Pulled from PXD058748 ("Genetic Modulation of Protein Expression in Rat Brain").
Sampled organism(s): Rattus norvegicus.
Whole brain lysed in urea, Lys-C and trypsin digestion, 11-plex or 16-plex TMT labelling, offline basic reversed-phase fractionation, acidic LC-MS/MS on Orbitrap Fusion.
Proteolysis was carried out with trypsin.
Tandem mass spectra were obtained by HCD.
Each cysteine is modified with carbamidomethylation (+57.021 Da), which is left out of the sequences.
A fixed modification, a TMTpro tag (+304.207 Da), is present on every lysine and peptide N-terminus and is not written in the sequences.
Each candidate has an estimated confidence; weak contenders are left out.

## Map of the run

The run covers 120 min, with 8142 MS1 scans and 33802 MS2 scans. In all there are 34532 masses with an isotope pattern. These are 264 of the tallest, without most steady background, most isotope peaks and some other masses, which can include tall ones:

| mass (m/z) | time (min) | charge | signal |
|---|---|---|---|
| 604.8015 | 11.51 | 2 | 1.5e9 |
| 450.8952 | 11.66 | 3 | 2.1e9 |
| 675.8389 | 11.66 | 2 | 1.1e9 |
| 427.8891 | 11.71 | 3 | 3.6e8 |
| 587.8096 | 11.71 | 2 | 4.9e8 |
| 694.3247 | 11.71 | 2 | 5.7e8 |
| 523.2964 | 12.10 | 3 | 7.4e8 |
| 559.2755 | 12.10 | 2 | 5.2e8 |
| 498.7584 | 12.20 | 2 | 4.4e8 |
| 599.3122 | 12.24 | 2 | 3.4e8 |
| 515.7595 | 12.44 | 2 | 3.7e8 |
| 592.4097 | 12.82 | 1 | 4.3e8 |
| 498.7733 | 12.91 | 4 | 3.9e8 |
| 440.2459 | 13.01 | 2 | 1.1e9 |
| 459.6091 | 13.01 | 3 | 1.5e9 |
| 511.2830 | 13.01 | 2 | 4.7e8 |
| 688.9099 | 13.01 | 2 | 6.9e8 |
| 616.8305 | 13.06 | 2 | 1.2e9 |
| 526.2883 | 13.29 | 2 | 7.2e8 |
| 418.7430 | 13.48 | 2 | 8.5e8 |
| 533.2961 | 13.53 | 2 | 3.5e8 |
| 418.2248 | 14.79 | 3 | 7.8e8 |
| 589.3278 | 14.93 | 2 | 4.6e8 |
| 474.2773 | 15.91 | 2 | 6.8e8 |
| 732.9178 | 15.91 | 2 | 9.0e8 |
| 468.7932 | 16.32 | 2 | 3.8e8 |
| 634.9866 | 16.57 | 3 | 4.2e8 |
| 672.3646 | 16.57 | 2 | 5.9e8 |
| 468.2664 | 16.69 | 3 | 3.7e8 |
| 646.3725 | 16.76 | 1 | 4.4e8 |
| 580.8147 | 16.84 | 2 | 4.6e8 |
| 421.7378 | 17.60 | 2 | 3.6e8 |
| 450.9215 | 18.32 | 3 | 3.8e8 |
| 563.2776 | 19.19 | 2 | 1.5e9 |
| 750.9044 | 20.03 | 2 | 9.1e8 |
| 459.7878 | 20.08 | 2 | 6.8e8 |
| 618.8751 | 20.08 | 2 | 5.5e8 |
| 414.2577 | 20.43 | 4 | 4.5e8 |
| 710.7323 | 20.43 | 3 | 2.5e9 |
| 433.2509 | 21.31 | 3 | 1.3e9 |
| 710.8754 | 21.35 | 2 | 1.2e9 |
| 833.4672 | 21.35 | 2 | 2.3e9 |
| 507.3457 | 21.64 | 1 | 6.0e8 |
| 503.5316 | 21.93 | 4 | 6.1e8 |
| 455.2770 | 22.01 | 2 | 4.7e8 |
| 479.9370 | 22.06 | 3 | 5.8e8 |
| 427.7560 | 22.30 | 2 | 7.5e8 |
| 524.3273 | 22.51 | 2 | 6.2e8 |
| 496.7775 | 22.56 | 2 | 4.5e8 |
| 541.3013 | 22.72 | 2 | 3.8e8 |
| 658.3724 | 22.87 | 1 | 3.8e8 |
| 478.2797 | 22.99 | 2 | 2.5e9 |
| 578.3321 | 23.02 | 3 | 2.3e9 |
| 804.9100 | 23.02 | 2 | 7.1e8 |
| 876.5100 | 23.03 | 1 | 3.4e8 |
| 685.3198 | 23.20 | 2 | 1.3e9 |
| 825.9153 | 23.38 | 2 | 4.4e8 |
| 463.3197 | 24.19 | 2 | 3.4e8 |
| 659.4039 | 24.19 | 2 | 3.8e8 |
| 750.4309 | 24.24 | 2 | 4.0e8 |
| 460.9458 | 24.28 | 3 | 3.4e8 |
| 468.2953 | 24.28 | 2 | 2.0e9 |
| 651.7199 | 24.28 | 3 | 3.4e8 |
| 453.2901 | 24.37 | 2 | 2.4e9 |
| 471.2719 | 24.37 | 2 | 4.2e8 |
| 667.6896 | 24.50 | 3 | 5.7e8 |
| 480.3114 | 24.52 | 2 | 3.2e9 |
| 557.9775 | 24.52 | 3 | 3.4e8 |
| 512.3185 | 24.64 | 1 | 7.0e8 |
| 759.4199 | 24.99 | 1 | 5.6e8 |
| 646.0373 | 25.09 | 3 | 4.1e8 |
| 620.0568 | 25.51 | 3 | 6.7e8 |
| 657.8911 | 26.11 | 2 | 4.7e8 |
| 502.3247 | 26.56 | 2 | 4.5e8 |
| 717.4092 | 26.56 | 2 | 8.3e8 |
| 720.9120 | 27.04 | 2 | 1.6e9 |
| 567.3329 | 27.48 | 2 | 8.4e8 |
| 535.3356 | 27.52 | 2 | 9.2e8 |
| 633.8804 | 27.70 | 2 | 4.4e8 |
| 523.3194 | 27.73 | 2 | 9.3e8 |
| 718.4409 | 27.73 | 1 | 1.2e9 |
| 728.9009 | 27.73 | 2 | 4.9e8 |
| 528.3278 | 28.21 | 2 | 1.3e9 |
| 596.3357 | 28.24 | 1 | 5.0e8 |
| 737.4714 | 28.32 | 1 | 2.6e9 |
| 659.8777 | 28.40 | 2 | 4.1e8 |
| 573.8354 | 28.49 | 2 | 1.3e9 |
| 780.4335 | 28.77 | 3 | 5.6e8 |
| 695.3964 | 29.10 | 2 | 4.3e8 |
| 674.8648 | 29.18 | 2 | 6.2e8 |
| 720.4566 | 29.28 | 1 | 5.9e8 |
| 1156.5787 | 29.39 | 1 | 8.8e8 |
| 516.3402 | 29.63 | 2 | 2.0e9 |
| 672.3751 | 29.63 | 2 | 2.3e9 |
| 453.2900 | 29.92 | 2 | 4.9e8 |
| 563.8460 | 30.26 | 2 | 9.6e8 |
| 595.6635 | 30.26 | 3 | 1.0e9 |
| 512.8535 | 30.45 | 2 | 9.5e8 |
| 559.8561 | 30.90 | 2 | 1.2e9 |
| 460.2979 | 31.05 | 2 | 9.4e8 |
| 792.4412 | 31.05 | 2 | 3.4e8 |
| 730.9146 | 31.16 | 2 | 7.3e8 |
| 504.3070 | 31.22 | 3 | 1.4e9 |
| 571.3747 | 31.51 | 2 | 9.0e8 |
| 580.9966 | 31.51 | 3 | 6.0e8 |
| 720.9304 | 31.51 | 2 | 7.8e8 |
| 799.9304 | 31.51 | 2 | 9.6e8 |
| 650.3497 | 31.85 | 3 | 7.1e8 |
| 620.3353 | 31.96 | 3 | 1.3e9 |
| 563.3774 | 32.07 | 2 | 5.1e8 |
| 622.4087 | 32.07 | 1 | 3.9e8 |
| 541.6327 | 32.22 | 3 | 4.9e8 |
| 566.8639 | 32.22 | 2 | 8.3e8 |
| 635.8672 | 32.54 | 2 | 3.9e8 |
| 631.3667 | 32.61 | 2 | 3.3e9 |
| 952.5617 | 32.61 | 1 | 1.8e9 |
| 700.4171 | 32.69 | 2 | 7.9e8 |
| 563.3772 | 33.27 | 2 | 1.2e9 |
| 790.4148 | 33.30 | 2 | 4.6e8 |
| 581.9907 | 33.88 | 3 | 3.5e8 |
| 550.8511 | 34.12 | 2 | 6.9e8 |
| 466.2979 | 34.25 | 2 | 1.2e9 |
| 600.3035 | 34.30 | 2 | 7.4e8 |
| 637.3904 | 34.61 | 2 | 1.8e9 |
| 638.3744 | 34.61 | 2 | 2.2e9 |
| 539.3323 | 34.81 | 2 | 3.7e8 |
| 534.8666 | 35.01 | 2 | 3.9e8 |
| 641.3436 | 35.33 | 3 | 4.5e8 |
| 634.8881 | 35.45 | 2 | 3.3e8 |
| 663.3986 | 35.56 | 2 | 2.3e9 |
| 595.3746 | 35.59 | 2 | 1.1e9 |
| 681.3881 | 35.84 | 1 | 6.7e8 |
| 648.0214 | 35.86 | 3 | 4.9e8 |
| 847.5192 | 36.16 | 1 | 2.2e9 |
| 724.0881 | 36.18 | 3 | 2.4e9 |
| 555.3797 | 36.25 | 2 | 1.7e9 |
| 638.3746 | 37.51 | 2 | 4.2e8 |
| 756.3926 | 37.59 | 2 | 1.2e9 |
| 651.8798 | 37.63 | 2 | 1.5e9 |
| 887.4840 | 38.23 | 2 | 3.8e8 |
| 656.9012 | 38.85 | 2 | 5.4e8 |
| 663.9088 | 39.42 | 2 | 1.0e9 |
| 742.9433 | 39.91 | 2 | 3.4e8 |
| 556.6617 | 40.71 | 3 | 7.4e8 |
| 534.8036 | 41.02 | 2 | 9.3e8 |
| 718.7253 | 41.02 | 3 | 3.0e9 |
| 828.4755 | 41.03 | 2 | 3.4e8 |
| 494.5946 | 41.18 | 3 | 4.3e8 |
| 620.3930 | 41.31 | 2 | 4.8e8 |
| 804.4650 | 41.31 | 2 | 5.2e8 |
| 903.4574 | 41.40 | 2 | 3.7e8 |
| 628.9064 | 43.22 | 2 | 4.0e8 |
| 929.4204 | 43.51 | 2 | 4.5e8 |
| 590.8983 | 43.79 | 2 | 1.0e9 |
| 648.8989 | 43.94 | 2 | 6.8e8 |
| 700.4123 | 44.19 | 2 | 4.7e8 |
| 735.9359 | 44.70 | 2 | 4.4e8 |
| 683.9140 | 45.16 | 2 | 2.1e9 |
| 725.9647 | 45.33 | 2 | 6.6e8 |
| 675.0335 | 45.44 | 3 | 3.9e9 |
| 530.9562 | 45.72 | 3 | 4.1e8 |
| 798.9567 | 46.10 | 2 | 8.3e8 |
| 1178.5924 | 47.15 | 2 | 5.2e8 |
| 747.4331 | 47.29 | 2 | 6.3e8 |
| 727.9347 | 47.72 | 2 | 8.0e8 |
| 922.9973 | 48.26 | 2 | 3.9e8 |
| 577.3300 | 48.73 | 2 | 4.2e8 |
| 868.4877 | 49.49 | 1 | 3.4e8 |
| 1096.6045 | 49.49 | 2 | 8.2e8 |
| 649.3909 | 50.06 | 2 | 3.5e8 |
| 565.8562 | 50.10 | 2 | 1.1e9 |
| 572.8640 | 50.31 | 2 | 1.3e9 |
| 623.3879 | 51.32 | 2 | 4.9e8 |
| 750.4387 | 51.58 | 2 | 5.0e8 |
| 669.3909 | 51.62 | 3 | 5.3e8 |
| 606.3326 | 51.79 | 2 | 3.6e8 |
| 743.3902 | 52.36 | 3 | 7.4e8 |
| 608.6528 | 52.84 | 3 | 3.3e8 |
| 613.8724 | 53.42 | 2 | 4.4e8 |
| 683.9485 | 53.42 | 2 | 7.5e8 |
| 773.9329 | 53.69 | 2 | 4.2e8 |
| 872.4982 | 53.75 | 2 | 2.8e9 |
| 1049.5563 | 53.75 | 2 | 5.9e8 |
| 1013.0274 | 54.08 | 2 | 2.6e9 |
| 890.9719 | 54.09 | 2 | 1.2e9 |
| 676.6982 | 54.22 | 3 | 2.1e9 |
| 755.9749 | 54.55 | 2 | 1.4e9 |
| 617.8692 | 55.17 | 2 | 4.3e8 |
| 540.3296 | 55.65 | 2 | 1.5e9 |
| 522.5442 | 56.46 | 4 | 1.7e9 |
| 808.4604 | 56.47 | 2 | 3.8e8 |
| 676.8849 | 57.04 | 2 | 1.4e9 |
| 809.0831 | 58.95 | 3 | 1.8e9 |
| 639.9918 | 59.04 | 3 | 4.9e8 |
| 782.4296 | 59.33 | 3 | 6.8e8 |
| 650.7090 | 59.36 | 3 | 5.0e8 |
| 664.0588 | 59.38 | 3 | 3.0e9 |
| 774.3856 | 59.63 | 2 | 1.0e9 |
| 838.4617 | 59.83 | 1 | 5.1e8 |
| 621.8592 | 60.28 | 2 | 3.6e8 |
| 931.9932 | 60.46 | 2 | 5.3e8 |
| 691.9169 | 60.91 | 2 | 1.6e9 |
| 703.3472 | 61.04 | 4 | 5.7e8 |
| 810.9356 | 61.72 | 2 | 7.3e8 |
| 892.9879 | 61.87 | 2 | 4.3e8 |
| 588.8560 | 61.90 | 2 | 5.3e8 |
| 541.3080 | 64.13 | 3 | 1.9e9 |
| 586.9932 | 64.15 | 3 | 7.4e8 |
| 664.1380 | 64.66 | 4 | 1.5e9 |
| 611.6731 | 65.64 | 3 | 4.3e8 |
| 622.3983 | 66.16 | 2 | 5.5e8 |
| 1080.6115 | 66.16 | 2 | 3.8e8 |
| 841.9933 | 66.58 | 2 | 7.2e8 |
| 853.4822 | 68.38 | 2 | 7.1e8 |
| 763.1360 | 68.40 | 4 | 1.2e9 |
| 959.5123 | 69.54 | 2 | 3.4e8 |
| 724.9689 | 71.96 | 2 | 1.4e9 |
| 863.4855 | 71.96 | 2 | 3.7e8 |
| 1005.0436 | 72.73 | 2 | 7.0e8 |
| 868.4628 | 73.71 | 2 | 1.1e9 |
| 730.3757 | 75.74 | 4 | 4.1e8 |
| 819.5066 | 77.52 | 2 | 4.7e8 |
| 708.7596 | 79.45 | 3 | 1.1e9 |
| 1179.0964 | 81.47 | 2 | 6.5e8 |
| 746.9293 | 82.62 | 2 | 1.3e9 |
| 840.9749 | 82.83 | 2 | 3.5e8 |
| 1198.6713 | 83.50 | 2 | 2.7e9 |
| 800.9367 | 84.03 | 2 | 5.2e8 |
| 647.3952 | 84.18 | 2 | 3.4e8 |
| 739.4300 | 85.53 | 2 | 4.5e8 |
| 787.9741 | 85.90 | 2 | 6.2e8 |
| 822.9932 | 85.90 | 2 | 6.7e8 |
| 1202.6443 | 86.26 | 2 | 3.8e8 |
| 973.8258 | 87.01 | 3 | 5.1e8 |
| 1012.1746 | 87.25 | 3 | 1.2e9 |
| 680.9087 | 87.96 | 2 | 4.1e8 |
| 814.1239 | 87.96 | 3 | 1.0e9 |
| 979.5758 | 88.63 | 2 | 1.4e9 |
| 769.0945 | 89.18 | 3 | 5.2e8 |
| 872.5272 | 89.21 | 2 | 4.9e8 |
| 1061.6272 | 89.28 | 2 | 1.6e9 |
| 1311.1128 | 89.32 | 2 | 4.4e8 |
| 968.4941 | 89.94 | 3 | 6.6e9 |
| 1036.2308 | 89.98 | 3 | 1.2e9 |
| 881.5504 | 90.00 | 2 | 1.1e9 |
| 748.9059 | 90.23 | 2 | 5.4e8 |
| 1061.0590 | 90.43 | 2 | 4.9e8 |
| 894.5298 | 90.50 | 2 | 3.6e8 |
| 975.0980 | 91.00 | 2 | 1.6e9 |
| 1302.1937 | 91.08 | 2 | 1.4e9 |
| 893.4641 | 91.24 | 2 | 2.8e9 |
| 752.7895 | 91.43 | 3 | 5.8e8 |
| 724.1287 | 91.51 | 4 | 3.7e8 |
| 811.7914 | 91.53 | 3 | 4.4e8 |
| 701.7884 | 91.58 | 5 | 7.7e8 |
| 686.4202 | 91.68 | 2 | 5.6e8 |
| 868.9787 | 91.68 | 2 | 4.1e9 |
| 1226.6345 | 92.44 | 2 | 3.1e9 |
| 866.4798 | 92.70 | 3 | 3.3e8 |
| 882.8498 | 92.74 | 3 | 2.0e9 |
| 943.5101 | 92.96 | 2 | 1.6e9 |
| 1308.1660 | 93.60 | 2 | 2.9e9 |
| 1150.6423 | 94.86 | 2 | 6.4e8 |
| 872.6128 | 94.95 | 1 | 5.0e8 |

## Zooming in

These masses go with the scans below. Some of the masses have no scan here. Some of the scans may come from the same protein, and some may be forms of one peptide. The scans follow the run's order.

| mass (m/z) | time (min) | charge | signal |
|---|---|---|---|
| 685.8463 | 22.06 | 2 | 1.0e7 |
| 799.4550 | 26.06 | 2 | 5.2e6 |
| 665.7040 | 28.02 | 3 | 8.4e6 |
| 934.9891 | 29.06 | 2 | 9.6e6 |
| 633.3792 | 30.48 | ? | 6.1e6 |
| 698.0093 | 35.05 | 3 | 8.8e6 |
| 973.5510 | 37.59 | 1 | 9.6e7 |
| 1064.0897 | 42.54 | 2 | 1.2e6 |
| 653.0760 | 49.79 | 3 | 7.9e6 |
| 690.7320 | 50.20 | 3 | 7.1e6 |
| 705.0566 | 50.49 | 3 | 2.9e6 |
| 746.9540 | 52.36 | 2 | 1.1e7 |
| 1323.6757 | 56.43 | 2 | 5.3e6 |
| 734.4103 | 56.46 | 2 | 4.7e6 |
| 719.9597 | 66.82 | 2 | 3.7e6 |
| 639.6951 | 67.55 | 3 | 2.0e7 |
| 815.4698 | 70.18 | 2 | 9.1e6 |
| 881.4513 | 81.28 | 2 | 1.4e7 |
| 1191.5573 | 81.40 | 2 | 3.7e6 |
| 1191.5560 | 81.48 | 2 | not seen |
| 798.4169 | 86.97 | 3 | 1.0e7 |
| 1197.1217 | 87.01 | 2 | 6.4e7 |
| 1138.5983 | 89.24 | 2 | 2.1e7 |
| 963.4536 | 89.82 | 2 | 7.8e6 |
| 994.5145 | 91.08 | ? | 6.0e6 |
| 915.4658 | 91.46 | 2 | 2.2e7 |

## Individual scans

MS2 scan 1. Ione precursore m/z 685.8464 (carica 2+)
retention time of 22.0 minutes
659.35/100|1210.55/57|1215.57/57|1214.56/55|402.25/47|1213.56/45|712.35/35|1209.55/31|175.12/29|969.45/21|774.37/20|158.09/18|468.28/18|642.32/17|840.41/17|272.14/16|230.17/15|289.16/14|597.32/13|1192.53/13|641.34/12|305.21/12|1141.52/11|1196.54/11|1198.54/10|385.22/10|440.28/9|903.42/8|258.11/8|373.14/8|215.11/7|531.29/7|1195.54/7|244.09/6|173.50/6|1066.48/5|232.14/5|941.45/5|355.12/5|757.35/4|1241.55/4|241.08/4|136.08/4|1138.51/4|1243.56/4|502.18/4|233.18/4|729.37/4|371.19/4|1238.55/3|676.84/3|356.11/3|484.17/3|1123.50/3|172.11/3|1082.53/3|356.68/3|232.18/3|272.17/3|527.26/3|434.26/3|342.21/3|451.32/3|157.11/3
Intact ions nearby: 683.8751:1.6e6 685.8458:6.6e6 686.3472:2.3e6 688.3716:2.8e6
Assignments: 175.12: y1, 232.14: y2, 289.16: y3, 402.25: y4, 531.29: y5, 659.35: y6, 774.37: y7, 903.42: y8, 468.28: b1, 597.32: b2, 712.35: b3, 840.41: b4, 969.45: b5, 1082.53: b6, 157.11: y1-H2O, 158.09: y1-NH3, 215.11: y2-NH3, 272.14: y3-NH3, 385.22: y4-NH3, 641.34: y6-H2O, 642.32: y6-NH3, 757.35: y7-NH3, 440.28: a1, 941.45: a5, 676.84: p-H2O²⁺, 244.09: int(DQ), 258.11: int(QE), 355.12: int(EDQ-H2O), 371.19: int(QEL), 373.14: int(EDQ), 502.18: int(EDQE), 136.08: Imm-Y, 305.21: whole tag
Possible peptides: {"YEDQELGGR": 0.99}
Protein: Tyrosine-protein kinase BAZ1B (Baz1b, A6J0E2)

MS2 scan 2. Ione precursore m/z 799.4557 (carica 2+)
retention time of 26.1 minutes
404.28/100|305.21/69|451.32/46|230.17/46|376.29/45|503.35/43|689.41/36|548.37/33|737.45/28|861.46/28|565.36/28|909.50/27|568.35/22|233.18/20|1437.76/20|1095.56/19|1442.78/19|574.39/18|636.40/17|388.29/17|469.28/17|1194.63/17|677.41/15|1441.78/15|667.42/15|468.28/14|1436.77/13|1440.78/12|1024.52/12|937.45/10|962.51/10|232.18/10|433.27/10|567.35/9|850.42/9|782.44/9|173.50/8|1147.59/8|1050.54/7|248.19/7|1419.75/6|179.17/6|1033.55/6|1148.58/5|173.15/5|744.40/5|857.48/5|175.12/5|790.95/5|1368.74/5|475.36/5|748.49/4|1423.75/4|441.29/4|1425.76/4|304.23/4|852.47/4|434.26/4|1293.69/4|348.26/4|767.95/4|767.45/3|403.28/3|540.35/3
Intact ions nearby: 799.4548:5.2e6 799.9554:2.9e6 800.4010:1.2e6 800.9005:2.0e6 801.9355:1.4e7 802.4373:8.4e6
Assignments: 451.32: y1, 548.37: y2, 748.49: y4, 433.27: b1, 850.42: b5, 937.45: b6, 1050.54: b7, 1147.59: b8, 790.95: p-NH3²⁺, 305.21: whole tag
Possible peptides: {"QSSQDSLPK": 0.60}
Protein: Alpha-mannosidase 2 (Man2a1, P28494), if the peptide is right

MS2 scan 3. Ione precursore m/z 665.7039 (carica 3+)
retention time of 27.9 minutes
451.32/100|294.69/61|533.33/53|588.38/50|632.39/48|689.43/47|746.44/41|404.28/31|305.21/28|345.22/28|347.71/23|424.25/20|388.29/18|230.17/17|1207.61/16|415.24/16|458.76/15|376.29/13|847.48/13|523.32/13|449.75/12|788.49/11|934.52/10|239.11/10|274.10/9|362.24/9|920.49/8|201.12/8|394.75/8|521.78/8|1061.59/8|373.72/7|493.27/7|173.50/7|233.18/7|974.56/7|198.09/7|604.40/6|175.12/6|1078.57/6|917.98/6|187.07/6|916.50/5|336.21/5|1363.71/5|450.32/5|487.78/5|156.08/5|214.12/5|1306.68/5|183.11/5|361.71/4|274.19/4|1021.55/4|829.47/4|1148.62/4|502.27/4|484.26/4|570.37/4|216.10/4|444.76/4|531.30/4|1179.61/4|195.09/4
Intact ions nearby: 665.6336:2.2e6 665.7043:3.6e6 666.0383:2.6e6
Assignments: 451.32: y1, 588.38: y2, 294.69: y2²⁺, 689.43: y3, 345.22: y3²⁺, 788.49: y4, 394.75: y4²⁺, 974.56: y6, 487.78: y6²⁺, 1061.59: y7, 531.30: y7²⁺, 1148.62: y8, 1363.71: y10, 404.28: b1, 533.33: b2, 632.39: b3, 746.44: b4, 847.48: b5, 934.52: b6, 1021.55: b7, 1078.57: b8, 1207.61: b9, 1306.68: b10, 570.37: y2-H2O, 336.21: y3-H2O²⁺, 829.47: b5-H2O, 916.50: b6-H2O, 376.29: a1, 604.40: a3, 1179.61: a9, 183.11: int(VT-H2O), 187.07: int(GE), 198.09: int(NT-H2O), 201.12: int(VT), 214.12: int(VN), 216.10: int(NT), 239.11: int(TH), 274.10: int(SGE), 305.21: whole tag
Possible peptides: {"VEVNTSSGEVTHK": 0.99}
Protein: Pleckstrin homology domain interacting protein (Phip, F1M3B3)

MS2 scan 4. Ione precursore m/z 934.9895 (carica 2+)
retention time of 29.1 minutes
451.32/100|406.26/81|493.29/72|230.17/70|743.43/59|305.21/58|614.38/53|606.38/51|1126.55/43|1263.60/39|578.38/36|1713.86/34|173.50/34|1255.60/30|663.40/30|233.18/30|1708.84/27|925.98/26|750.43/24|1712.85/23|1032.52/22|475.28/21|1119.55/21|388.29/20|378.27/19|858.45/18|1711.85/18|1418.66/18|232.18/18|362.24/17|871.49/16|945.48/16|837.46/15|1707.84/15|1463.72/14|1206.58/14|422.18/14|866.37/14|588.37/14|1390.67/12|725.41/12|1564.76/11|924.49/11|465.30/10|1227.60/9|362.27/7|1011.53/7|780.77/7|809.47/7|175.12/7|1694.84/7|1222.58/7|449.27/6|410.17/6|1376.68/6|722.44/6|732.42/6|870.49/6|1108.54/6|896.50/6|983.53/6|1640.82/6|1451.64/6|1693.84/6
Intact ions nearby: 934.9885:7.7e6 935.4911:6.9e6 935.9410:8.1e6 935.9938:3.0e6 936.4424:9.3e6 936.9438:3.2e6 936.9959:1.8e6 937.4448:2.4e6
Assignments: 451.32: y1, 614.38: y2, 743.43: y3, 858.45: y4, 945.48: y5, 1032.52: y6, 1119.55: y7, 1206.58: y8, 1263.60: y9, 1376.68: y10, 1463.72: y11, 406.26: b1, 493.29: b2, 606.38: b3, 663.40: b4, 750.43: b5, 837.46: b6, 924.49: b7, 1011.53: b8, 1126.55: b9, 1255.60: b10, 1418.66: b11, 725.41: y3-H2O, 475.28: b2-H2O, 588.37: b3-H2O, 732.42: b5-H2O, 1108.54: b9-H2O, 378.27: a1, 465.30: a2, 578.38: a3, 722.44: a5, 809.47: a6, 896.50: a7, 983.53: a8, 1227.60: a10, 1390.67: a11, 925.98: p-H2O²⁺, 305.21: whole tag
Possible peptides: {"TSIGSSSSDEYK": 0.99}
Protein: Protein piccolo (Pclo, Q9JKS6)

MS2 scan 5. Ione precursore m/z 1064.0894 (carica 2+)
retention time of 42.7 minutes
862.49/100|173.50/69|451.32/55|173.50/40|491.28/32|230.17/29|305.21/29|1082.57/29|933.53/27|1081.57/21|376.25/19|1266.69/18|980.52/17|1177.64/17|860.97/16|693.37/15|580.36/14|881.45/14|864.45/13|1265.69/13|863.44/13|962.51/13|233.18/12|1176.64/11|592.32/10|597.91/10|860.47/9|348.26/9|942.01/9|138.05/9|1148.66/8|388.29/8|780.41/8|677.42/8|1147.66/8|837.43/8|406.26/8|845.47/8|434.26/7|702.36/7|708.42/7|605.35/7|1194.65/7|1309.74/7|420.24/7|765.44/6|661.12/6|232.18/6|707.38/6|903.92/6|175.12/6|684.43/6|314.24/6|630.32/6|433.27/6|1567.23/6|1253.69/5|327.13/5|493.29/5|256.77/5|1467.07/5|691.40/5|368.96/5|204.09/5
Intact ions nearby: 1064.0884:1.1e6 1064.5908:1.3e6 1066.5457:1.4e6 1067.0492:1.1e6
Assignments: 451.32: y1, 580.36: y2, 708.42: y3, 765.44: y4, 862.49: y5, 933.53: y6, 1147.66: y8, 376.25: b1, 491.28: b2, 592.32: b3, 693.37: b4, 780.41: b5, 881.45: b6, 980.52: b7, 1081.57: b8, 1194.65: b9, 1265.69: b10, 691.40: y3-NH3, 845.47: y5-NH3, 863.44: b6-H2O, 962.51: b7-H2O, 1176.64: b9-H2O, 348.26: a1, 305.21: whole tag, 864.45: b6-H2O isotope, 1148.66: y8 isotope, 1266.69: b10 isotope
Possible peptides: {"ADTTSTVTLAPGQEK": 0.99}
Protein: Euchromatic histone lysine methyltransferase 1 (Ehmt1, A0A8I6AB09)

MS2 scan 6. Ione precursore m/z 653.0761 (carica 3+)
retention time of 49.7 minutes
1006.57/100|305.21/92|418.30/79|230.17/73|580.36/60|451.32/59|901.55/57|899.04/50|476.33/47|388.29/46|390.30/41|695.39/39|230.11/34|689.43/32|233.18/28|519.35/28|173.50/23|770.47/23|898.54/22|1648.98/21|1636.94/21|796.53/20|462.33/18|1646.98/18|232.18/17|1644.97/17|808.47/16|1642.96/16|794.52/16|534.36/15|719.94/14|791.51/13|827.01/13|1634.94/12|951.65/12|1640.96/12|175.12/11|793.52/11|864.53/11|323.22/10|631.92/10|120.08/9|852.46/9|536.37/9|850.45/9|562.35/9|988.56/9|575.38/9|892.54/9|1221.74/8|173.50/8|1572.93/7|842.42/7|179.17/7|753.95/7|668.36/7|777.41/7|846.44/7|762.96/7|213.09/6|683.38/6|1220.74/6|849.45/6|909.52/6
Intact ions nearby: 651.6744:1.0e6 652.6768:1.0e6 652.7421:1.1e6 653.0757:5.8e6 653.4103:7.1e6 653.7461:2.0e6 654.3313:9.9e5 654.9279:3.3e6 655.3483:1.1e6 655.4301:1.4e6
Assignments: 451.32: y1, 580.36: y2, 695.39: y3, 808.47: y4, 909.52: y5, 1006.57: y6, 719.94: y7²⁺, 770.47: y8²⁺, 418.30: b1, 519.35: b2, 951.65: b3, 476.33: b3²⁺, 575.38: b5²⁺, 631.92: b6²⁺, 689.43: b7²⁺, 753.95: b8²⁺, 562.35: y2-H2O, 988.56: y6-H2O, 390.30: a1, 534.36: int(TK), 305.21: whole tag
Possible peptides: {"ITKPTIDEK": 0.99}
Protein: Eukaryotic translation initiation factor 4 gamma, 3 (Eif4g3, A0A8I6A378)

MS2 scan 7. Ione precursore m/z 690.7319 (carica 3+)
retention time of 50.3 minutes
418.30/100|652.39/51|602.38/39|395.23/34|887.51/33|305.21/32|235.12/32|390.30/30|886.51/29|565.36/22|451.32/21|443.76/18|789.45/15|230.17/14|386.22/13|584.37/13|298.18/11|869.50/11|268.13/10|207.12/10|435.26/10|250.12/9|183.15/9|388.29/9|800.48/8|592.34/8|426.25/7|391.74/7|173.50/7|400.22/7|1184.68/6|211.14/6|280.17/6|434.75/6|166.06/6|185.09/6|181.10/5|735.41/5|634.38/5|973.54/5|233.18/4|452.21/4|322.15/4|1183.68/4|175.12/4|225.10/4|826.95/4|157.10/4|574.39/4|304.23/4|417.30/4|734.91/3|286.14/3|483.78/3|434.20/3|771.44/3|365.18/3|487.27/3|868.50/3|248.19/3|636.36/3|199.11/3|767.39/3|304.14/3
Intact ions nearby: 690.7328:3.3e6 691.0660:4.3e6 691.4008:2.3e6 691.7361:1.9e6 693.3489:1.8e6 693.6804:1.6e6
Assignments: 451.32: y1, 565.36: y2, 652.39: y3, 789.45: y4, 395.23: y4²⁺, 886.51: y5, 443.76: y5²⁺, 973.54: y6, 487.27: y6²⁺, 1183.68: y8, 592.34: y8²⁺, 734.91: y11²⁺, 826.95: y13²⁺, 418.30: b1, 602.38: b3, 800.48: b5, 887.51: b6, 1184.68: b9, 634.38: y3-H2O, 771.44: y4-H2O, 386.22: y4-H2O²⁺, 868.50: y5-H2O, 434.75: y5-H2O²⁺, 584.37: b3-H2O, 869.50: b6-H2O, 390.30: a1, 574.39: a3, 157.10: int(PS-CO), 181.10: int(PT-H2O), 183.15: int(PL-CO), 185.09: int(PS), 199.11: int(PT), 207.12: int(PH-CO), 211.14: int(PL), 225.10: int(HS), 235.12: int(PH), 268.13: int(SPT-H2O), 280.17: int(SPL-H2O), 286.14: int(SPT), 298.18: int(SPL), 304.14: int(SPH-H2O), 322.15: int(SPH), 305.21: whole tag, 735.41: y11²⁺ isotope
Possible peptides: {"LPSPTSPLSPHSNK": 0.99}
Protein: a variant or close relative of Protein piccolo (Pclo, Q9JKS6)

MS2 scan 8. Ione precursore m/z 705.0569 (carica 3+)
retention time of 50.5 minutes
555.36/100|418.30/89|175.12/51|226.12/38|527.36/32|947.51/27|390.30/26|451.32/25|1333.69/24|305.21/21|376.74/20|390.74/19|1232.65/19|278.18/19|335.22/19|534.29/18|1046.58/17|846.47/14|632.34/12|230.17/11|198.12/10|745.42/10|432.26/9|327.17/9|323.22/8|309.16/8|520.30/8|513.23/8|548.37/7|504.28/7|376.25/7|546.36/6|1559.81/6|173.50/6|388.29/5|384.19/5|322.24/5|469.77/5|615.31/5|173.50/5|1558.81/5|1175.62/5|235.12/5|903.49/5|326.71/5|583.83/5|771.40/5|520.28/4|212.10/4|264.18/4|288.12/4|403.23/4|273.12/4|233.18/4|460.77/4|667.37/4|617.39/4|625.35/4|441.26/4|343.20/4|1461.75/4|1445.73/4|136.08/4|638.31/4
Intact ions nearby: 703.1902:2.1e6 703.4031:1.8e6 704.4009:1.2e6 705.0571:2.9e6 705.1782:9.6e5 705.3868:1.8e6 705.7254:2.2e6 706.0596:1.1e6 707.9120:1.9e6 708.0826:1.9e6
Assignments: 175.12: y1, 403.23: y3, 504.28: y4, 632.34: y5, 745.42: y6, 846.47: y7, 947.51: y8, 1046.58: y9, 1175.62: y10, 1232.65: y11, 1333.69: y12, 1461.75: y13, 1558.81: y14, 520.28: y14³⁺, 418.30: b1, 555.36: b2, 278.18: b2²⁺, 326.71: b3²⁺, 390.74: b4²⁺, 441.26: b5²⁺, 469.77: b6²⁺, 534.29: b7²⁺, 583.83: b8²⁺, 273.12: y2-NH3, 615.31: y5-NH3, 771.40: y14-NH3²⁺, 432.26: b5-H2O²⁺, 460.77: b6-H2O²⁺, 625.35: b9-H2O²⁺, 390.30: a1, 527.36: a2, 198.12: int(PQ-CO), 226.12: int(PQ), 235.12: int(HP), 288.12: int(TGE), 309.16: int(PQT-H2O), 327.17: int(PQT), 343.20: int(TLQ), 384.19: int(PQTG), 513.23: int(PQTGE), 305.21: whole tag, 1559.81: y14 isotope
Possible peptides: {"IHPQTGEVTTLQTLDR": 0.99}
Protein: Protocadherin-16 (Dchs1, D4ACX8)

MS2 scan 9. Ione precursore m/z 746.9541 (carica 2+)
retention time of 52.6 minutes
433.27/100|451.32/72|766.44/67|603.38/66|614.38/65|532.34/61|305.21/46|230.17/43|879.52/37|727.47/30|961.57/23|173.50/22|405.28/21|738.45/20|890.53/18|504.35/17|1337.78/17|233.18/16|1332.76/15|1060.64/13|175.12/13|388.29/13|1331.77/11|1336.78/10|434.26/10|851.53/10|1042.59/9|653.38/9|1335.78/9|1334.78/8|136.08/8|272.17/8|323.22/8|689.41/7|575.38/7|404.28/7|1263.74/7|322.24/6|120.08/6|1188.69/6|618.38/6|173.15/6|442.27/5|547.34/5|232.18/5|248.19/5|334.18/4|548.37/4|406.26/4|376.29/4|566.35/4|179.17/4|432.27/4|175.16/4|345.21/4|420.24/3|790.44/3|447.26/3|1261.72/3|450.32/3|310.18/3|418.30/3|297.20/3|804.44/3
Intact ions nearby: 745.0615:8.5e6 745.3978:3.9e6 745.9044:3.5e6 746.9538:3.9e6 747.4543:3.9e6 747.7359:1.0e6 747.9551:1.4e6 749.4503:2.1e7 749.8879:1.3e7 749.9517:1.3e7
Assignments: 451.32: y1, 614.38: y2, 727.47: y3, 890.53: y4, 961.57: y5, 1060.64: y6, 433.27: b1, 532.34: b2, 603.38: b3, 766.44: b4, 879.52: b5, 1042.59: b6, 405.28: a1, 504.35: a2, 575.38: a3, 851.53: a5, 738.45: p-NH3²⁺, 334.18: int(VAY), 447.26: int(VAYI), 136.08: Imm-Y, 305.21: whole tag
Possible peptides: {"QVAYIYK": 0.99}
Protein: Adenylyl cyclase-associated protein 1 (Cap1, Q08163)

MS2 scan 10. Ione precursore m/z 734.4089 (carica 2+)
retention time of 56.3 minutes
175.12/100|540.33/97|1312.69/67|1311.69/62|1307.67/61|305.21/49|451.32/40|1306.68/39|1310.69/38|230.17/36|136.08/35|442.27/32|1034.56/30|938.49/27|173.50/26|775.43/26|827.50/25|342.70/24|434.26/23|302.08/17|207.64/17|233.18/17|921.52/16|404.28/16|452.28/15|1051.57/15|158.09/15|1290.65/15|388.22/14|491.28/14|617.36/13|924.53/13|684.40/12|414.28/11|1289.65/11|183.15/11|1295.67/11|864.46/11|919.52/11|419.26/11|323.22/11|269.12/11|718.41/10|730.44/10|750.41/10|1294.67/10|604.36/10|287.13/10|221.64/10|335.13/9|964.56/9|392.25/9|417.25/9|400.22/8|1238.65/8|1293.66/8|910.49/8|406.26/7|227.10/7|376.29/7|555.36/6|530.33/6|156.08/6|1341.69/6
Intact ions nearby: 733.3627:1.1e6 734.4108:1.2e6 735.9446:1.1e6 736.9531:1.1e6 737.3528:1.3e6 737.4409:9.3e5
Assignments: 175.12: y1, 417.25: y3, 530.33: y4, 750.41: y6, 864.46: y7, 1034.56: y9, 434.26: b1, 491.28: b2, 604.36: b3, 718.41: b4, 775.43: b5, 938.49: b6, 1051.57: b7, 158.09: y1-NH3, 287.13: y2-NH3, 400.22: y3-NH3, 406.26: a1, 910.49: a6, 335.13: int(NGY), 136.08: Imm-Y, 305.21: whole tag
Possible peptides: {"EGLNGYLIER": 0.99}
Protein: NACHT and WD repeat domain containing 2 (Nwd2, A0A0G2JZT1)

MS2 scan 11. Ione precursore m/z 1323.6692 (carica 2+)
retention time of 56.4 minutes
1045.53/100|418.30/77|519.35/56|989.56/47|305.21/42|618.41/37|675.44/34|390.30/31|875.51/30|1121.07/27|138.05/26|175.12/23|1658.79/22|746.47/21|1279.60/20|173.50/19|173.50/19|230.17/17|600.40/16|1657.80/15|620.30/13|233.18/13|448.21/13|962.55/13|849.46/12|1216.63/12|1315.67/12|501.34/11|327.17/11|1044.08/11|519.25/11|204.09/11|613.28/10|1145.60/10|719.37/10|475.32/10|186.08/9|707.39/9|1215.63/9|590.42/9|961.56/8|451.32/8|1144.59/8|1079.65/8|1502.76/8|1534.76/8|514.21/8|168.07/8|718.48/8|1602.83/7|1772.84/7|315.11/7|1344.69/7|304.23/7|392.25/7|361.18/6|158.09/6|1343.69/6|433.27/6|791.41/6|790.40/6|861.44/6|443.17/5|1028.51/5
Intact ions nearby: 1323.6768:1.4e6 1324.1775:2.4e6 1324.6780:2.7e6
Assignments: 175.12: y1, 361.18: y3, 448.21: y4, 519.25: y5, 620.30: y6, 719.37: y7, 790.40: y8, 861.44: y9, 1045.53: y11, 1144.59: y12, 1215.63: y13, 1343.69: y14, 1657.80: y17, 418.30: b1, 519.35: b2, 618.41: b3, 675.44: b4, 746.47: b5, 875.51: b6, 989.56: b7, 1502.76: b12, 158.09: y1-NH3, 1028.51: y11-NH3, 501.34: b2-H2O, 600.40: b3-H2O, 390.30: a1, 590.42: a3, 718.48: a5, 961.56: a7, 315.11: int(PGC), 327.17: int(PSAA), 443.17: int(PGCQ), 514.21: int(PGCQA), 613.28: int(PGCQAV), 305.21: whole tag, 1145.60: y12 isotope, 1216.63: y13 isotope, 1344.69: y14 isotope, 1658.79: y17 isotope
Possible peptides: {"LTVGAENPGCQAVPSAAVTASGER": 0.90}
Protein: Multiple PDZ domain protein (Mpdz, O55164)

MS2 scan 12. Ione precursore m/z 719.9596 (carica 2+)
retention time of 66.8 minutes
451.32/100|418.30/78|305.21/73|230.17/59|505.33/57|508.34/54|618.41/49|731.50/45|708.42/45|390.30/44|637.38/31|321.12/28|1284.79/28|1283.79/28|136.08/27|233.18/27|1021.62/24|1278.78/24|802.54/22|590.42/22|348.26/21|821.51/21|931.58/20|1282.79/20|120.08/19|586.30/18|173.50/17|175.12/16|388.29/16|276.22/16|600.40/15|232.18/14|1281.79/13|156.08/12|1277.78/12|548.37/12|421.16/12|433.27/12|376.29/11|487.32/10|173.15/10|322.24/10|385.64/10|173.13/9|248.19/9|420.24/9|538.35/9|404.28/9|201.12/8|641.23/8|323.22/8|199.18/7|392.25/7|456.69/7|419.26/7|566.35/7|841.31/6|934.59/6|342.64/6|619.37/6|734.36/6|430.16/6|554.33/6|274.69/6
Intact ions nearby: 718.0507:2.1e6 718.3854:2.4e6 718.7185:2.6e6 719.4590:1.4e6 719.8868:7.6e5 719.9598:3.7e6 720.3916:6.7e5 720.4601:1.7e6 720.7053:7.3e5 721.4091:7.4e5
Assignments: 451.32: y1, 708.42: y3, 821.51: y4, 934.59: y5, 1021.62: y6, 418.30: b1, 505.33: b2, 618.41: b3, 731.50: b4, 487.32: b2-H2O, 600.40: b3-H2O, 390.30: a1, 590.42: a3, 305.21: whole tag
Possible peptides: {"ISILQEK": 0.35, "LSILQEK": 0.35}
Leucine and isoleucine cannot be told apart here.
Protein: Alpha-mannosidase 2 (Man2a1, P28494) (or a close relative), if the peptide is right

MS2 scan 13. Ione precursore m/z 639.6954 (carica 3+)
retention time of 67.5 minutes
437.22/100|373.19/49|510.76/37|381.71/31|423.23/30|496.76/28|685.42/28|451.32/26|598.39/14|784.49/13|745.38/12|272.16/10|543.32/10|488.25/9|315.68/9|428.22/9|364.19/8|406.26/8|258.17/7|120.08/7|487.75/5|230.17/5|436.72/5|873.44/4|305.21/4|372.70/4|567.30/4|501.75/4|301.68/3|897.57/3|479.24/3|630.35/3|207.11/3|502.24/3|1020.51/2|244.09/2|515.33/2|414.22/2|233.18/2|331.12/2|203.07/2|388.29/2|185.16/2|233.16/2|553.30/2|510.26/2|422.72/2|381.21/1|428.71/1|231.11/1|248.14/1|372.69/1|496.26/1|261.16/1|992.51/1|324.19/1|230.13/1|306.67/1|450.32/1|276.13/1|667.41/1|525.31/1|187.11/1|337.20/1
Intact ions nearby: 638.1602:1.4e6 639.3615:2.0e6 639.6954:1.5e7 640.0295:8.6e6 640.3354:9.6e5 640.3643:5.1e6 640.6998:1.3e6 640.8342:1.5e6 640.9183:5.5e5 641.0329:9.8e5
Assignments: 451.32: y1, 598.39: y2, 685.42: y3, 784.49: y4, 897.57: y5, 406.26: b1, 543.32: b2, 272.16: b2²⁺, 630.35: b3, 315.68: b3²⁺, 745.38: b4, 373.19: b4²⁺, 873.44: b5, 437.22: b5²⁺, 1020.51: b6, 510.76: b6²⁺, 567.30: b7²⁺, 667.41: y3-H2O, 525.31: b2-H2O, 306.67: b3-H2O²⁺, 364.19: b4-H2O²⁺, 428.22: b5-H2O²⁺, 428.71: b5-NH3²⁺, 501.75: b6-H2O²⁺, 502.24: b6-NH3²⁺, 515.33: a2, 992.51: a6, 187.11: int(VS), 203.07: int(SD), 233.16: int(FL-CO), 244.09: int(DQ), 248.14: int(QF-CO), 261.16: int(FL), 276.13: int(QF), 331.12: int(SDQ), 120.08: Imm-F, 305.21: whole tag
Possible peptides: {"THSDQFLVSFK": 0.99}
Protein: ATP synthase F(1) complex subunit gamma, mitochondrial (Atp5f1c, P35435)

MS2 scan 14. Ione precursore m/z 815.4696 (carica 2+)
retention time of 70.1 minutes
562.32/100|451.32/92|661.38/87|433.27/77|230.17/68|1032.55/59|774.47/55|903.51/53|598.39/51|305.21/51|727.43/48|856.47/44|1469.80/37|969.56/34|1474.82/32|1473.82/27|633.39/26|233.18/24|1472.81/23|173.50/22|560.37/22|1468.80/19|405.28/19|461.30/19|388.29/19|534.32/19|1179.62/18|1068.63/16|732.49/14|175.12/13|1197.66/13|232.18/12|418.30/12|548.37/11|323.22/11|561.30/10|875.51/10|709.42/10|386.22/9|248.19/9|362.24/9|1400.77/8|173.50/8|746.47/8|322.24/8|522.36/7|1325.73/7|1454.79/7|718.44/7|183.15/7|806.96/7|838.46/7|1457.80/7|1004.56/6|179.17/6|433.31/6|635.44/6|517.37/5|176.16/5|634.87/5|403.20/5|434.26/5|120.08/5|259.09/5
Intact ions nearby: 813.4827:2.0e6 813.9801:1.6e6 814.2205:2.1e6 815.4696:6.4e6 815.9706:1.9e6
Assignments: 451.32: y1, 598.39: y2, 727.43: y3, 856.47: y4, 969.56: y5, 1068.63: y6, 1197.66: y7, 433.27: b1, 562.32: b2, 661.38: b3, 774.47: b4, 903.51: b5, 1032.55: b6, 1179.62: b7, 433.31: y1-H2O, 709.42: y3-H2O, 838.46: y4-H2O, 405.28: a1, 534.32: a2, 633.39: a3, 746.47: a4, 875.51: a5, 1004.56: a6, 806.96: p-NH3²⁺, 259.09: int(EE), 120.08: Imm-F, 305.21: whole tag
Possible peptides: {"QEVLEEFK": 0.99}
Protein: Phospholipid-transporting ATPase ABCA3 (Abca3, A0A0G2K1Q8)

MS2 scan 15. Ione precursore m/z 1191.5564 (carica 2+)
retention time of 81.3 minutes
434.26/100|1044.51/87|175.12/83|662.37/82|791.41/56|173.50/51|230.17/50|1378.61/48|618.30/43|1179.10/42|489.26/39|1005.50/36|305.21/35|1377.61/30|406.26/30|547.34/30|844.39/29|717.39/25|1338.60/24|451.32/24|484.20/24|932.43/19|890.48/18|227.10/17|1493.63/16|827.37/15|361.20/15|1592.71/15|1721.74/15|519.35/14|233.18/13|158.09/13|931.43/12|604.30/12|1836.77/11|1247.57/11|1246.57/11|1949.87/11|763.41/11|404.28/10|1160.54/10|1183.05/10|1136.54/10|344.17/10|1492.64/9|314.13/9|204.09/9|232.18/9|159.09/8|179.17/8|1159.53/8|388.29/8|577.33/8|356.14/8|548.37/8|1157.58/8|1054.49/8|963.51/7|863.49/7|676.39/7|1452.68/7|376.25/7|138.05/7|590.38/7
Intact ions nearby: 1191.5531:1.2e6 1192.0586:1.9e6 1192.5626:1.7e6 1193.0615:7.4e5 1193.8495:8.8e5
Assignments: 175.12: y1, 361.20: y2, 489.26: y3, 618.30: y4, 844.39: y6, 931.43: y7, 1044.51: y8, 1159.53: y9, 1246.57: y10, 1377.61: y11, 1492.64: y12, 434.26: b1, 547.34: b2, 662.37: b3, 791.41: b4, 890.48: b5, 1005.50: b6, 1136.54: b7, 1338.60: b9, 158.09: y1-NH3, 344.17: y2-NH3, 827.37: y6-NH3, 406.26: a1, 519.35: a2, 763.41: a4, 1183.05: p-NH3²⁺, 227.10: int(PE), 314.13: int(SPE), 356.14: int(PEE), 484.20: int(PEEQ), 159.09: Imm-W, 305.21: whole tag, 1160.54: y9 isotope, 1247.57: y10 isotope, 1378.61: y11 isotope, 1493.63: y12 isotope
Possible peptides: {"EIDEVDMSDLSPEEQWR": 0.99}
Protein: Ring finger protein 121 (Rnf121, A0A8I6AJW1)

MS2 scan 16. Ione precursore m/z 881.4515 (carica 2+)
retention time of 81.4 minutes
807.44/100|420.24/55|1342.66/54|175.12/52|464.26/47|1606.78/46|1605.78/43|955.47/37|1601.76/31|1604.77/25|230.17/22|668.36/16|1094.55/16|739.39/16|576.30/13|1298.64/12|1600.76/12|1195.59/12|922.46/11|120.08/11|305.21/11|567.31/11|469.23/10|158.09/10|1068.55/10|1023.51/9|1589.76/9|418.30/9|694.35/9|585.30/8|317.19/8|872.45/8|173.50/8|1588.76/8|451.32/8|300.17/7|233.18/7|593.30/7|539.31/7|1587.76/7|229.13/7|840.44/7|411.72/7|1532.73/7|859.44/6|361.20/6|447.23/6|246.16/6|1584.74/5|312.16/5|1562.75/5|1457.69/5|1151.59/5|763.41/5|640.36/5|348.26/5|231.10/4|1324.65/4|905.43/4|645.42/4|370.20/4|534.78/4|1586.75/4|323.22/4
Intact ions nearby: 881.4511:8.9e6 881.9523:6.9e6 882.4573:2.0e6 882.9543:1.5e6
Assignments: 175.12: y1, 246.16: y2, 317.19: y3, 464.26: y4, 593.30: y5, 694.35: y6, 807.44: y7, 922.46: y8, 1023.51: y9, 1094.55: y10, 1195.59: y11, 1342.66: y12, 420.24: b1, 567.31: b2, 668.36: b3, 739.39: b4, 840.44: b5, 955.47: b6, 1068.55: b7, 1298.64: b9, 158.09: y1-NH3, 229.13: y2-NH3, 300.17: y3-NH3, 447.23: y4-NH3, 905.43: y8-NH3, 1324.65: y12-H2O, 1151.59: b8-H2O, 539.31: a2, 640.36: a3, 872.45: p-H2O²⁺, 231.10: int(TE), 120.08: Imm-F, 305.21: whole tag
Possible peptides: {"DFTATDLTEFAAR": 0.99}
Protein: 3-ketoacyl-CoA thiolase, mitochondrial (Acaa2, P13437)

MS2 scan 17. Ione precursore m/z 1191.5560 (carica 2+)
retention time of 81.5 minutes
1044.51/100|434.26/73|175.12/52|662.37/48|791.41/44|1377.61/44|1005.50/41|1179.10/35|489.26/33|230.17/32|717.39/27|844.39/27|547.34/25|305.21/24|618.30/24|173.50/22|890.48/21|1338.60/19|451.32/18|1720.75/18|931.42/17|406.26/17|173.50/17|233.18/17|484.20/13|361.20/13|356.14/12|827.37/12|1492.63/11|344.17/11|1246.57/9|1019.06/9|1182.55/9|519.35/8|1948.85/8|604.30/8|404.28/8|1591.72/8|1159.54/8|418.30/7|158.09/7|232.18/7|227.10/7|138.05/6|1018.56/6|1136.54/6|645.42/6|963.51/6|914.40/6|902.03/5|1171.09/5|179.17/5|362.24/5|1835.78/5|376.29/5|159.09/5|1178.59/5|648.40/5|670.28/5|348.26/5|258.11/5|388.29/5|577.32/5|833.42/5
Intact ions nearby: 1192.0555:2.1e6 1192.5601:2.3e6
The same precursor as scan 15 and at about the same time. The peaks in common include scan 15's y4, y6, y7, y8, y9, y10, y11 and y12.
Assignments: 175.12: y1, 361.20: y2, 489.26: y3, 618.30: y4, 844.39: y6, 931.42: y7, 1044.51: y8, 1159.54: y9, 1246.57: y10, 1377.61: y11, 1492.63: y12, 1591.72: y13, 1720.75: y14, 1835.78: y15, 1948.85: y16, 434.26: b1, 547.34: b2, 662.37: b3, 791.41: b4, 890.48: b5, 1005.50: b6, 1136.54: b7, 1338.60: b9, 158.09: y1-NH3, 344.17: y2-NH3, 827.37: y6-NH3, 914.40: y7-NH3, 406.26: a1, 519.35: a2, 1182.55: p-H2O²⁺, 227.10: int(PE), 258.11: int(EQ), 356.14: int(PEE), 484.20: int(PEEQ), 670.28: int(PEEQW), 159.09: Imm-W, 305.21: whole tag
Possible peptides: {"EIDEVDMSDLSPEEQWR": 0.99}
Protein: Ring finger protein 121 (Rnf121, A0A8I6AJW1)

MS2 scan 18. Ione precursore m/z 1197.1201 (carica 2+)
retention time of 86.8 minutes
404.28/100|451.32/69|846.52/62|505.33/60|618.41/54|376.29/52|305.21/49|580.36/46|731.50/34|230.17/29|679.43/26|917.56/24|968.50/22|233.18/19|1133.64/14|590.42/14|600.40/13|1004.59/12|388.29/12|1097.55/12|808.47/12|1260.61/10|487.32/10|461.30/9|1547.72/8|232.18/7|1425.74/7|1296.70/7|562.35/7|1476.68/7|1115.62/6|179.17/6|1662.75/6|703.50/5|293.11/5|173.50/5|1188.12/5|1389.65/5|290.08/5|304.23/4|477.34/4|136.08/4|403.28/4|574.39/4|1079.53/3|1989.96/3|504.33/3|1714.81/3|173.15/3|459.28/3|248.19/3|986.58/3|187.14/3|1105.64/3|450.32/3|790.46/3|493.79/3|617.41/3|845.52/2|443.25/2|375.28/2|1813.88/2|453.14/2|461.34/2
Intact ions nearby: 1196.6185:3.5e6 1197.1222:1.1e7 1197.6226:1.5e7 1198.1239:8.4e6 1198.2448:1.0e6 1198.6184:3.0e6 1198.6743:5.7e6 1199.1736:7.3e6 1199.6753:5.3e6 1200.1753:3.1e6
Assignments: 451.32: y1, 580.36: y2, 679.43: y3, 808.47: y4, 968.50: y5, 1097.55: y6, 1260.61: y7, 1389.65: y8, 1476.68: y9, 1547.72: y10, 1662.75: y11, 1989.96: y14, 404.28: b1, 505.33: b2, 618.41: b3, 731.50: b4, 846.52: b5, 917.56: b6, 1004.59: b7, 1133.64: b8, 1296.70: b9, 1425.74: b10, 1714.81: b12, 1813.88: b13, 562.35: y2-H2O, 790.46: y4-H2O, 1079.53: y6-H2O, 487.32: b2-H2O, 600.40: b3-H2O, 986.58: b7-H2O, 1115.62: b8-H2O, 376.29: a1, 477.34: a2, 590.42: a3, 703.50: a4, 1105.64: a8, 1188.12: p-H2O²⁺, 290.08: int(EC), 293.11: int(EY), 443.25: int(TLLD), 453.14: int(YEC), 136.08: Imm-Y, 305.21: whole tag
Possible peptides: {"VTLLDASEYECEVEK": 0.99}
Protein: Band 4.1-like protein 1 (Epb41l1, Q9WTP0)

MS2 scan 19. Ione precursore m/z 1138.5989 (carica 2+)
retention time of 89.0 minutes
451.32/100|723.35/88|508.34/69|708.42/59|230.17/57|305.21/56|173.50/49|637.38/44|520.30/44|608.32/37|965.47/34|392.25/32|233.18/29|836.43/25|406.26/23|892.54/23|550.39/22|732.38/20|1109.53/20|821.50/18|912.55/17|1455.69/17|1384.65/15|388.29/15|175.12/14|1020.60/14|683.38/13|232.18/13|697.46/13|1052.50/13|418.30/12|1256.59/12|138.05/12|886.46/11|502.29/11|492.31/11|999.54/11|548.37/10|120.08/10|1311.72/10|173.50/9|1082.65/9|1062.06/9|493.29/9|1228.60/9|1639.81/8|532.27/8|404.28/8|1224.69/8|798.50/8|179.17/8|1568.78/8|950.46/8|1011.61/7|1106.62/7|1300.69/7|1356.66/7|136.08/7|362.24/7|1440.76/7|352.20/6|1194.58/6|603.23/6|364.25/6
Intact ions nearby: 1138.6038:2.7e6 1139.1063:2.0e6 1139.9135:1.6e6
Assignments: 451.32: y1, 508.34: y2, 637.38: y3, 708.42: y4, 821.50: y5, 892.54: y6, 1020.60: y7, 1224.69: y9, 1311.72: y10, 1440.76: y11, 406.26: b1, 493.29: b2, 608.32: b3, 723.35: b4, 836.43: b5, 965.47: b6, 1052.50: b7, 1109.53: b8, 1256.59: b9, 1384.65: b10, 1455.69: b11, 1568.78: b12, 1639.81: b13, 1228.60: a9, 1356.66: a10, 120.08: Imm-F, 305.21: whole tag
Possible peptides: {"TSDDIESGFQALAEGK": 0.99}
Protein: Spectrin alpha chain, erythrocytic 1 (Spta1, D4A678)

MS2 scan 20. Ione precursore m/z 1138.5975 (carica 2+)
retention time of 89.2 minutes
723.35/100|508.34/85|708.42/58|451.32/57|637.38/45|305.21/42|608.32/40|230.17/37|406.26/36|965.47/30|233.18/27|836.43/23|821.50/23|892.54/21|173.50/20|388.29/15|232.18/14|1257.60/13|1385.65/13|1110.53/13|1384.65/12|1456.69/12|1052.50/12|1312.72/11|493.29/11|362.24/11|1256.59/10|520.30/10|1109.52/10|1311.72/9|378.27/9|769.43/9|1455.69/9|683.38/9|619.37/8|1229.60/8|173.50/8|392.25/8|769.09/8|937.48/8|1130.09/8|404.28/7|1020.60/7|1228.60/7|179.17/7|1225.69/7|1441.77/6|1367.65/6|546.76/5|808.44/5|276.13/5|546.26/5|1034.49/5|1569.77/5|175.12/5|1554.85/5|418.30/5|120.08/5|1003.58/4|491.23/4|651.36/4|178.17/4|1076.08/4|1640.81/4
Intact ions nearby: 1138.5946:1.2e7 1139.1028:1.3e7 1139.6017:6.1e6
The same precursor as scan 19 and at about the same time. Shared peaks include that scan's y1, y2, y3, y4, y5, y6, y7 and y10.
Assignments: 451.32: y1, 508.34: y2, 637.38: y3, 708.42: y4, 821.50: y5, 892.54: y6, 1020.60: y7, 1311.72: y10, 406.26: b1, 493.29: b2, 608.32: b3, 723.35: b4, 836.43: b5, 965.47: b6, 1052.50: b7, 1109.52: b8, 1256.59: b9, 1384.65: b10, 1455.69: b11, 619.37: y3-H2O, 1003.58: y7-NH3, 1034.49: b7-H2O, 378.27: a1, 808.44: a5, 937.48: a6, 1228.60: a9, 1130.09: p-NH3²⁺, 276.13: int(FQ), 120.08: Imm-F, 305.21: whole tag, 1110.53: b8 isotope, 1229.60: a9 isotope, 1257.60: b9 isotope, 1312.72: y10 isotope, 1385.65: b10 isotope, 1456.69: b11 isotope
Possible peptides: {"TSDDIESGFQALAEGK": 0.99}
Protein: Spectrin alpha chain, erythrocytic 1 (Spta1, D4A678)

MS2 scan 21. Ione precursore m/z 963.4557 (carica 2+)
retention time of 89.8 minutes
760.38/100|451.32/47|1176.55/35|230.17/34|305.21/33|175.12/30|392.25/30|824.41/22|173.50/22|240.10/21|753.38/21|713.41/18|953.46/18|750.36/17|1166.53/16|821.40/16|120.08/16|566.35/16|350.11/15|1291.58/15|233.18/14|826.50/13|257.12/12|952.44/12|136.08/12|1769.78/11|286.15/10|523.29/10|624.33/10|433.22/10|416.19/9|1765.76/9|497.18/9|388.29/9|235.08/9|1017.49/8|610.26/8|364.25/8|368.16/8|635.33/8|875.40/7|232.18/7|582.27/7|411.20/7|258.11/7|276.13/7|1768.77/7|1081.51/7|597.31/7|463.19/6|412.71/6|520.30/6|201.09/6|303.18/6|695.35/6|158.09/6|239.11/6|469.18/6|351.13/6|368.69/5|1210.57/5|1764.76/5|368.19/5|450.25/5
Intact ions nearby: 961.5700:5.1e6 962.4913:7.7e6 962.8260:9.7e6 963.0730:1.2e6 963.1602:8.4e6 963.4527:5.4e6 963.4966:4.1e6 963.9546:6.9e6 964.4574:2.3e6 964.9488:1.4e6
Assignments: 175.12: y1, 303.18: y2, 450.25: y3, 597.31: y4, 760.38: y5, 875.40: y6, 1176.55: y9, 1291.58: y10, 392.25: b1, 520.30: b2, 635.33: b3, 750.36: b4, 821.40: b5, 952.44: b6, 1166.53: b8, 158.09: y1-NH3, 286.15: y2-NH3, 433.22: y3-NH3, 364.25: a1, 276.13: int(FQ), 120.08: Imm-F, 136.08: Imm-Y, 305.21: whole tag
Possible peptides: {"SQDDAMVDYFFQR": 0.99}
Protein: Pumilio homolog 1 (Pum1, A6ISP6)

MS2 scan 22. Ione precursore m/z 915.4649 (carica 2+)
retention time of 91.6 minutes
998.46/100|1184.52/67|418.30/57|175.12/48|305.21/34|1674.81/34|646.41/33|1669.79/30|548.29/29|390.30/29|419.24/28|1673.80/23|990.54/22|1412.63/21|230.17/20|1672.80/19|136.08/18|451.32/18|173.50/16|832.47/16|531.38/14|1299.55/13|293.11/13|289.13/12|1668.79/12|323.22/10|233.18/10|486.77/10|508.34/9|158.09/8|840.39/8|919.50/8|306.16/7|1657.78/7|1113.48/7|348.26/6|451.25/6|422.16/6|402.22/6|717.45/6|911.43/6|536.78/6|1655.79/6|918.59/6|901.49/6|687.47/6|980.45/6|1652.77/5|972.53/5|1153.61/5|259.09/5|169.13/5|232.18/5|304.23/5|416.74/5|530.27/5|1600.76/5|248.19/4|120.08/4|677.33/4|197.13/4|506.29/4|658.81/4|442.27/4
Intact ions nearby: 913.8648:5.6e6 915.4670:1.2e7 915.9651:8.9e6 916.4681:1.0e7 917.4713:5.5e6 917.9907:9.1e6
Assignments: 175.12: y1, 306.16: y2, 419.24: y3, 548.29: y4, 677.33: y5, 840.39: y6, 911.43: y7, 998.46: y8, 1113.48: y9, 1184.52: y10, 1299.55: y11, 1412.63: y12, 418.30: b1, 531.38: b2, 646.41: b3, 717.45: b4, 832.47: b5, 919.50: b6, 990.54: b7, 1153.61: b8, 158.09: y1-NH3, 289.13: y2-NH3, 402.22: y3-NH3, 530.27: y4-H2O, 980.45: y8-H2O, 901.49: b6-H2O, 972.53: b7-H2O, 390.30: a1, 259.09: int(EE), 293.11: int(YE), 422.16: int(YEE), 136.08: Imm-Y, 305.21: whole tag
Possible peptides: {"LLDADSAYEELMR": 0.99}
Protein: Protein piccolo (Pclo, Q9JKS6)

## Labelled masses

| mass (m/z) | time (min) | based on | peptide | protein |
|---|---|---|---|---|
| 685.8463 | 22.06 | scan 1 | YEDQELGGR | Baz1b |
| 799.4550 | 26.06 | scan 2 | QSSQDSLPK (uncertain) | Man2a1, if the peptide is right |
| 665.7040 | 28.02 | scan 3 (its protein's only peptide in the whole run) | VEVNTSSGEVTHK | Phip (rests on one peptide) |
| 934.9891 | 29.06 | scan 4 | TSIGSSSSDEYK | Pclo |
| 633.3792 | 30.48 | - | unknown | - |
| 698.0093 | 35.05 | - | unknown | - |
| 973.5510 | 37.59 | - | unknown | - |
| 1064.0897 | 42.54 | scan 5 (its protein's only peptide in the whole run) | ADTTSTVTLAPGQEK | Ehmt1 (rests on one peptide) |
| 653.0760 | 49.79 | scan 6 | ITKPTIDEK | Eif4g3 |
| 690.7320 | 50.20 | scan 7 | LPSPTSPLSPHSNK | a variant or close relative of Pclo |
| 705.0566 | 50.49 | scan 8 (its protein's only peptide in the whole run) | IHPQTGEVTTLQTLDR | Dchs1 (rests on one peptide) |
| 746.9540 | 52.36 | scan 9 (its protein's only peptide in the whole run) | QVAYIYK | Cap1 (rests on one peptide) |
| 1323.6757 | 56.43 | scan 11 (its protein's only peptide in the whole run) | LTVGAENPGCQAVPSAAVTASGER | Mpdz (rests on one peptide) |
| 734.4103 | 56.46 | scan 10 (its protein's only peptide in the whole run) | EGLNGYLIER | Nwd2 (rests on one peptide) |
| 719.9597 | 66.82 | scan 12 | ISILQEK (only a guess) | Man2a1 (or a close relative), if the peptide is right |
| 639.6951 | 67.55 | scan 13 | THSDQFLVSFK | Atp5f1c |
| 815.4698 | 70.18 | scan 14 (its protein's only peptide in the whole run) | QEVLEEFK | Abca3 (rests on one peptide) |
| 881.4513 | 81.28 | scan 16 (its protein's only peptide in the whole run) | DFTATDLTEFAAR | Acaa2 (rests on one peptide) |
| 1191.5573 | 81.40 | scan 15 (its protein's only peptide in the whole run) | EIDEVDMSDLSPEEQWR | Rnf121 (rests on one peptide) |
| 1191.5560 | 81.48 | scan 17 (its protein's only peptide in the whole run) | EIDEVDMSDLSPEEQWR | Rnf121 (rests on one peptide) |
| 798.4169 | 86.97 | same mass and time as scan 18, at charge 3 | VTLLDASEYECEVEK | Epb41l1 |
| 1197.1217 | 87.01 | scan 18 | VTLLDASEYECEVEK | Epb41l1 |
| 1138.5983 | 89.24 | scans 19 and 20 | TSDDIESGFQALAEGK | Spta1 |
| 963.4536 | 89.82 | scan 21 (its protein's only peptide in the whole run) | SQDDAMVDYFFQR | Pum1 (rests on one peptide) |
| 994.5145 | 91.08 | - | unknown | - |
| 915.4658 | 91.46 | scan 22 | LLDADSAYEELMR | Pclo |

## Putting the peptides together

- Scans 4, 7 and 22: 3 peptides of Protein piccolo (Pclo, Q9JKS6) or of its close relatives.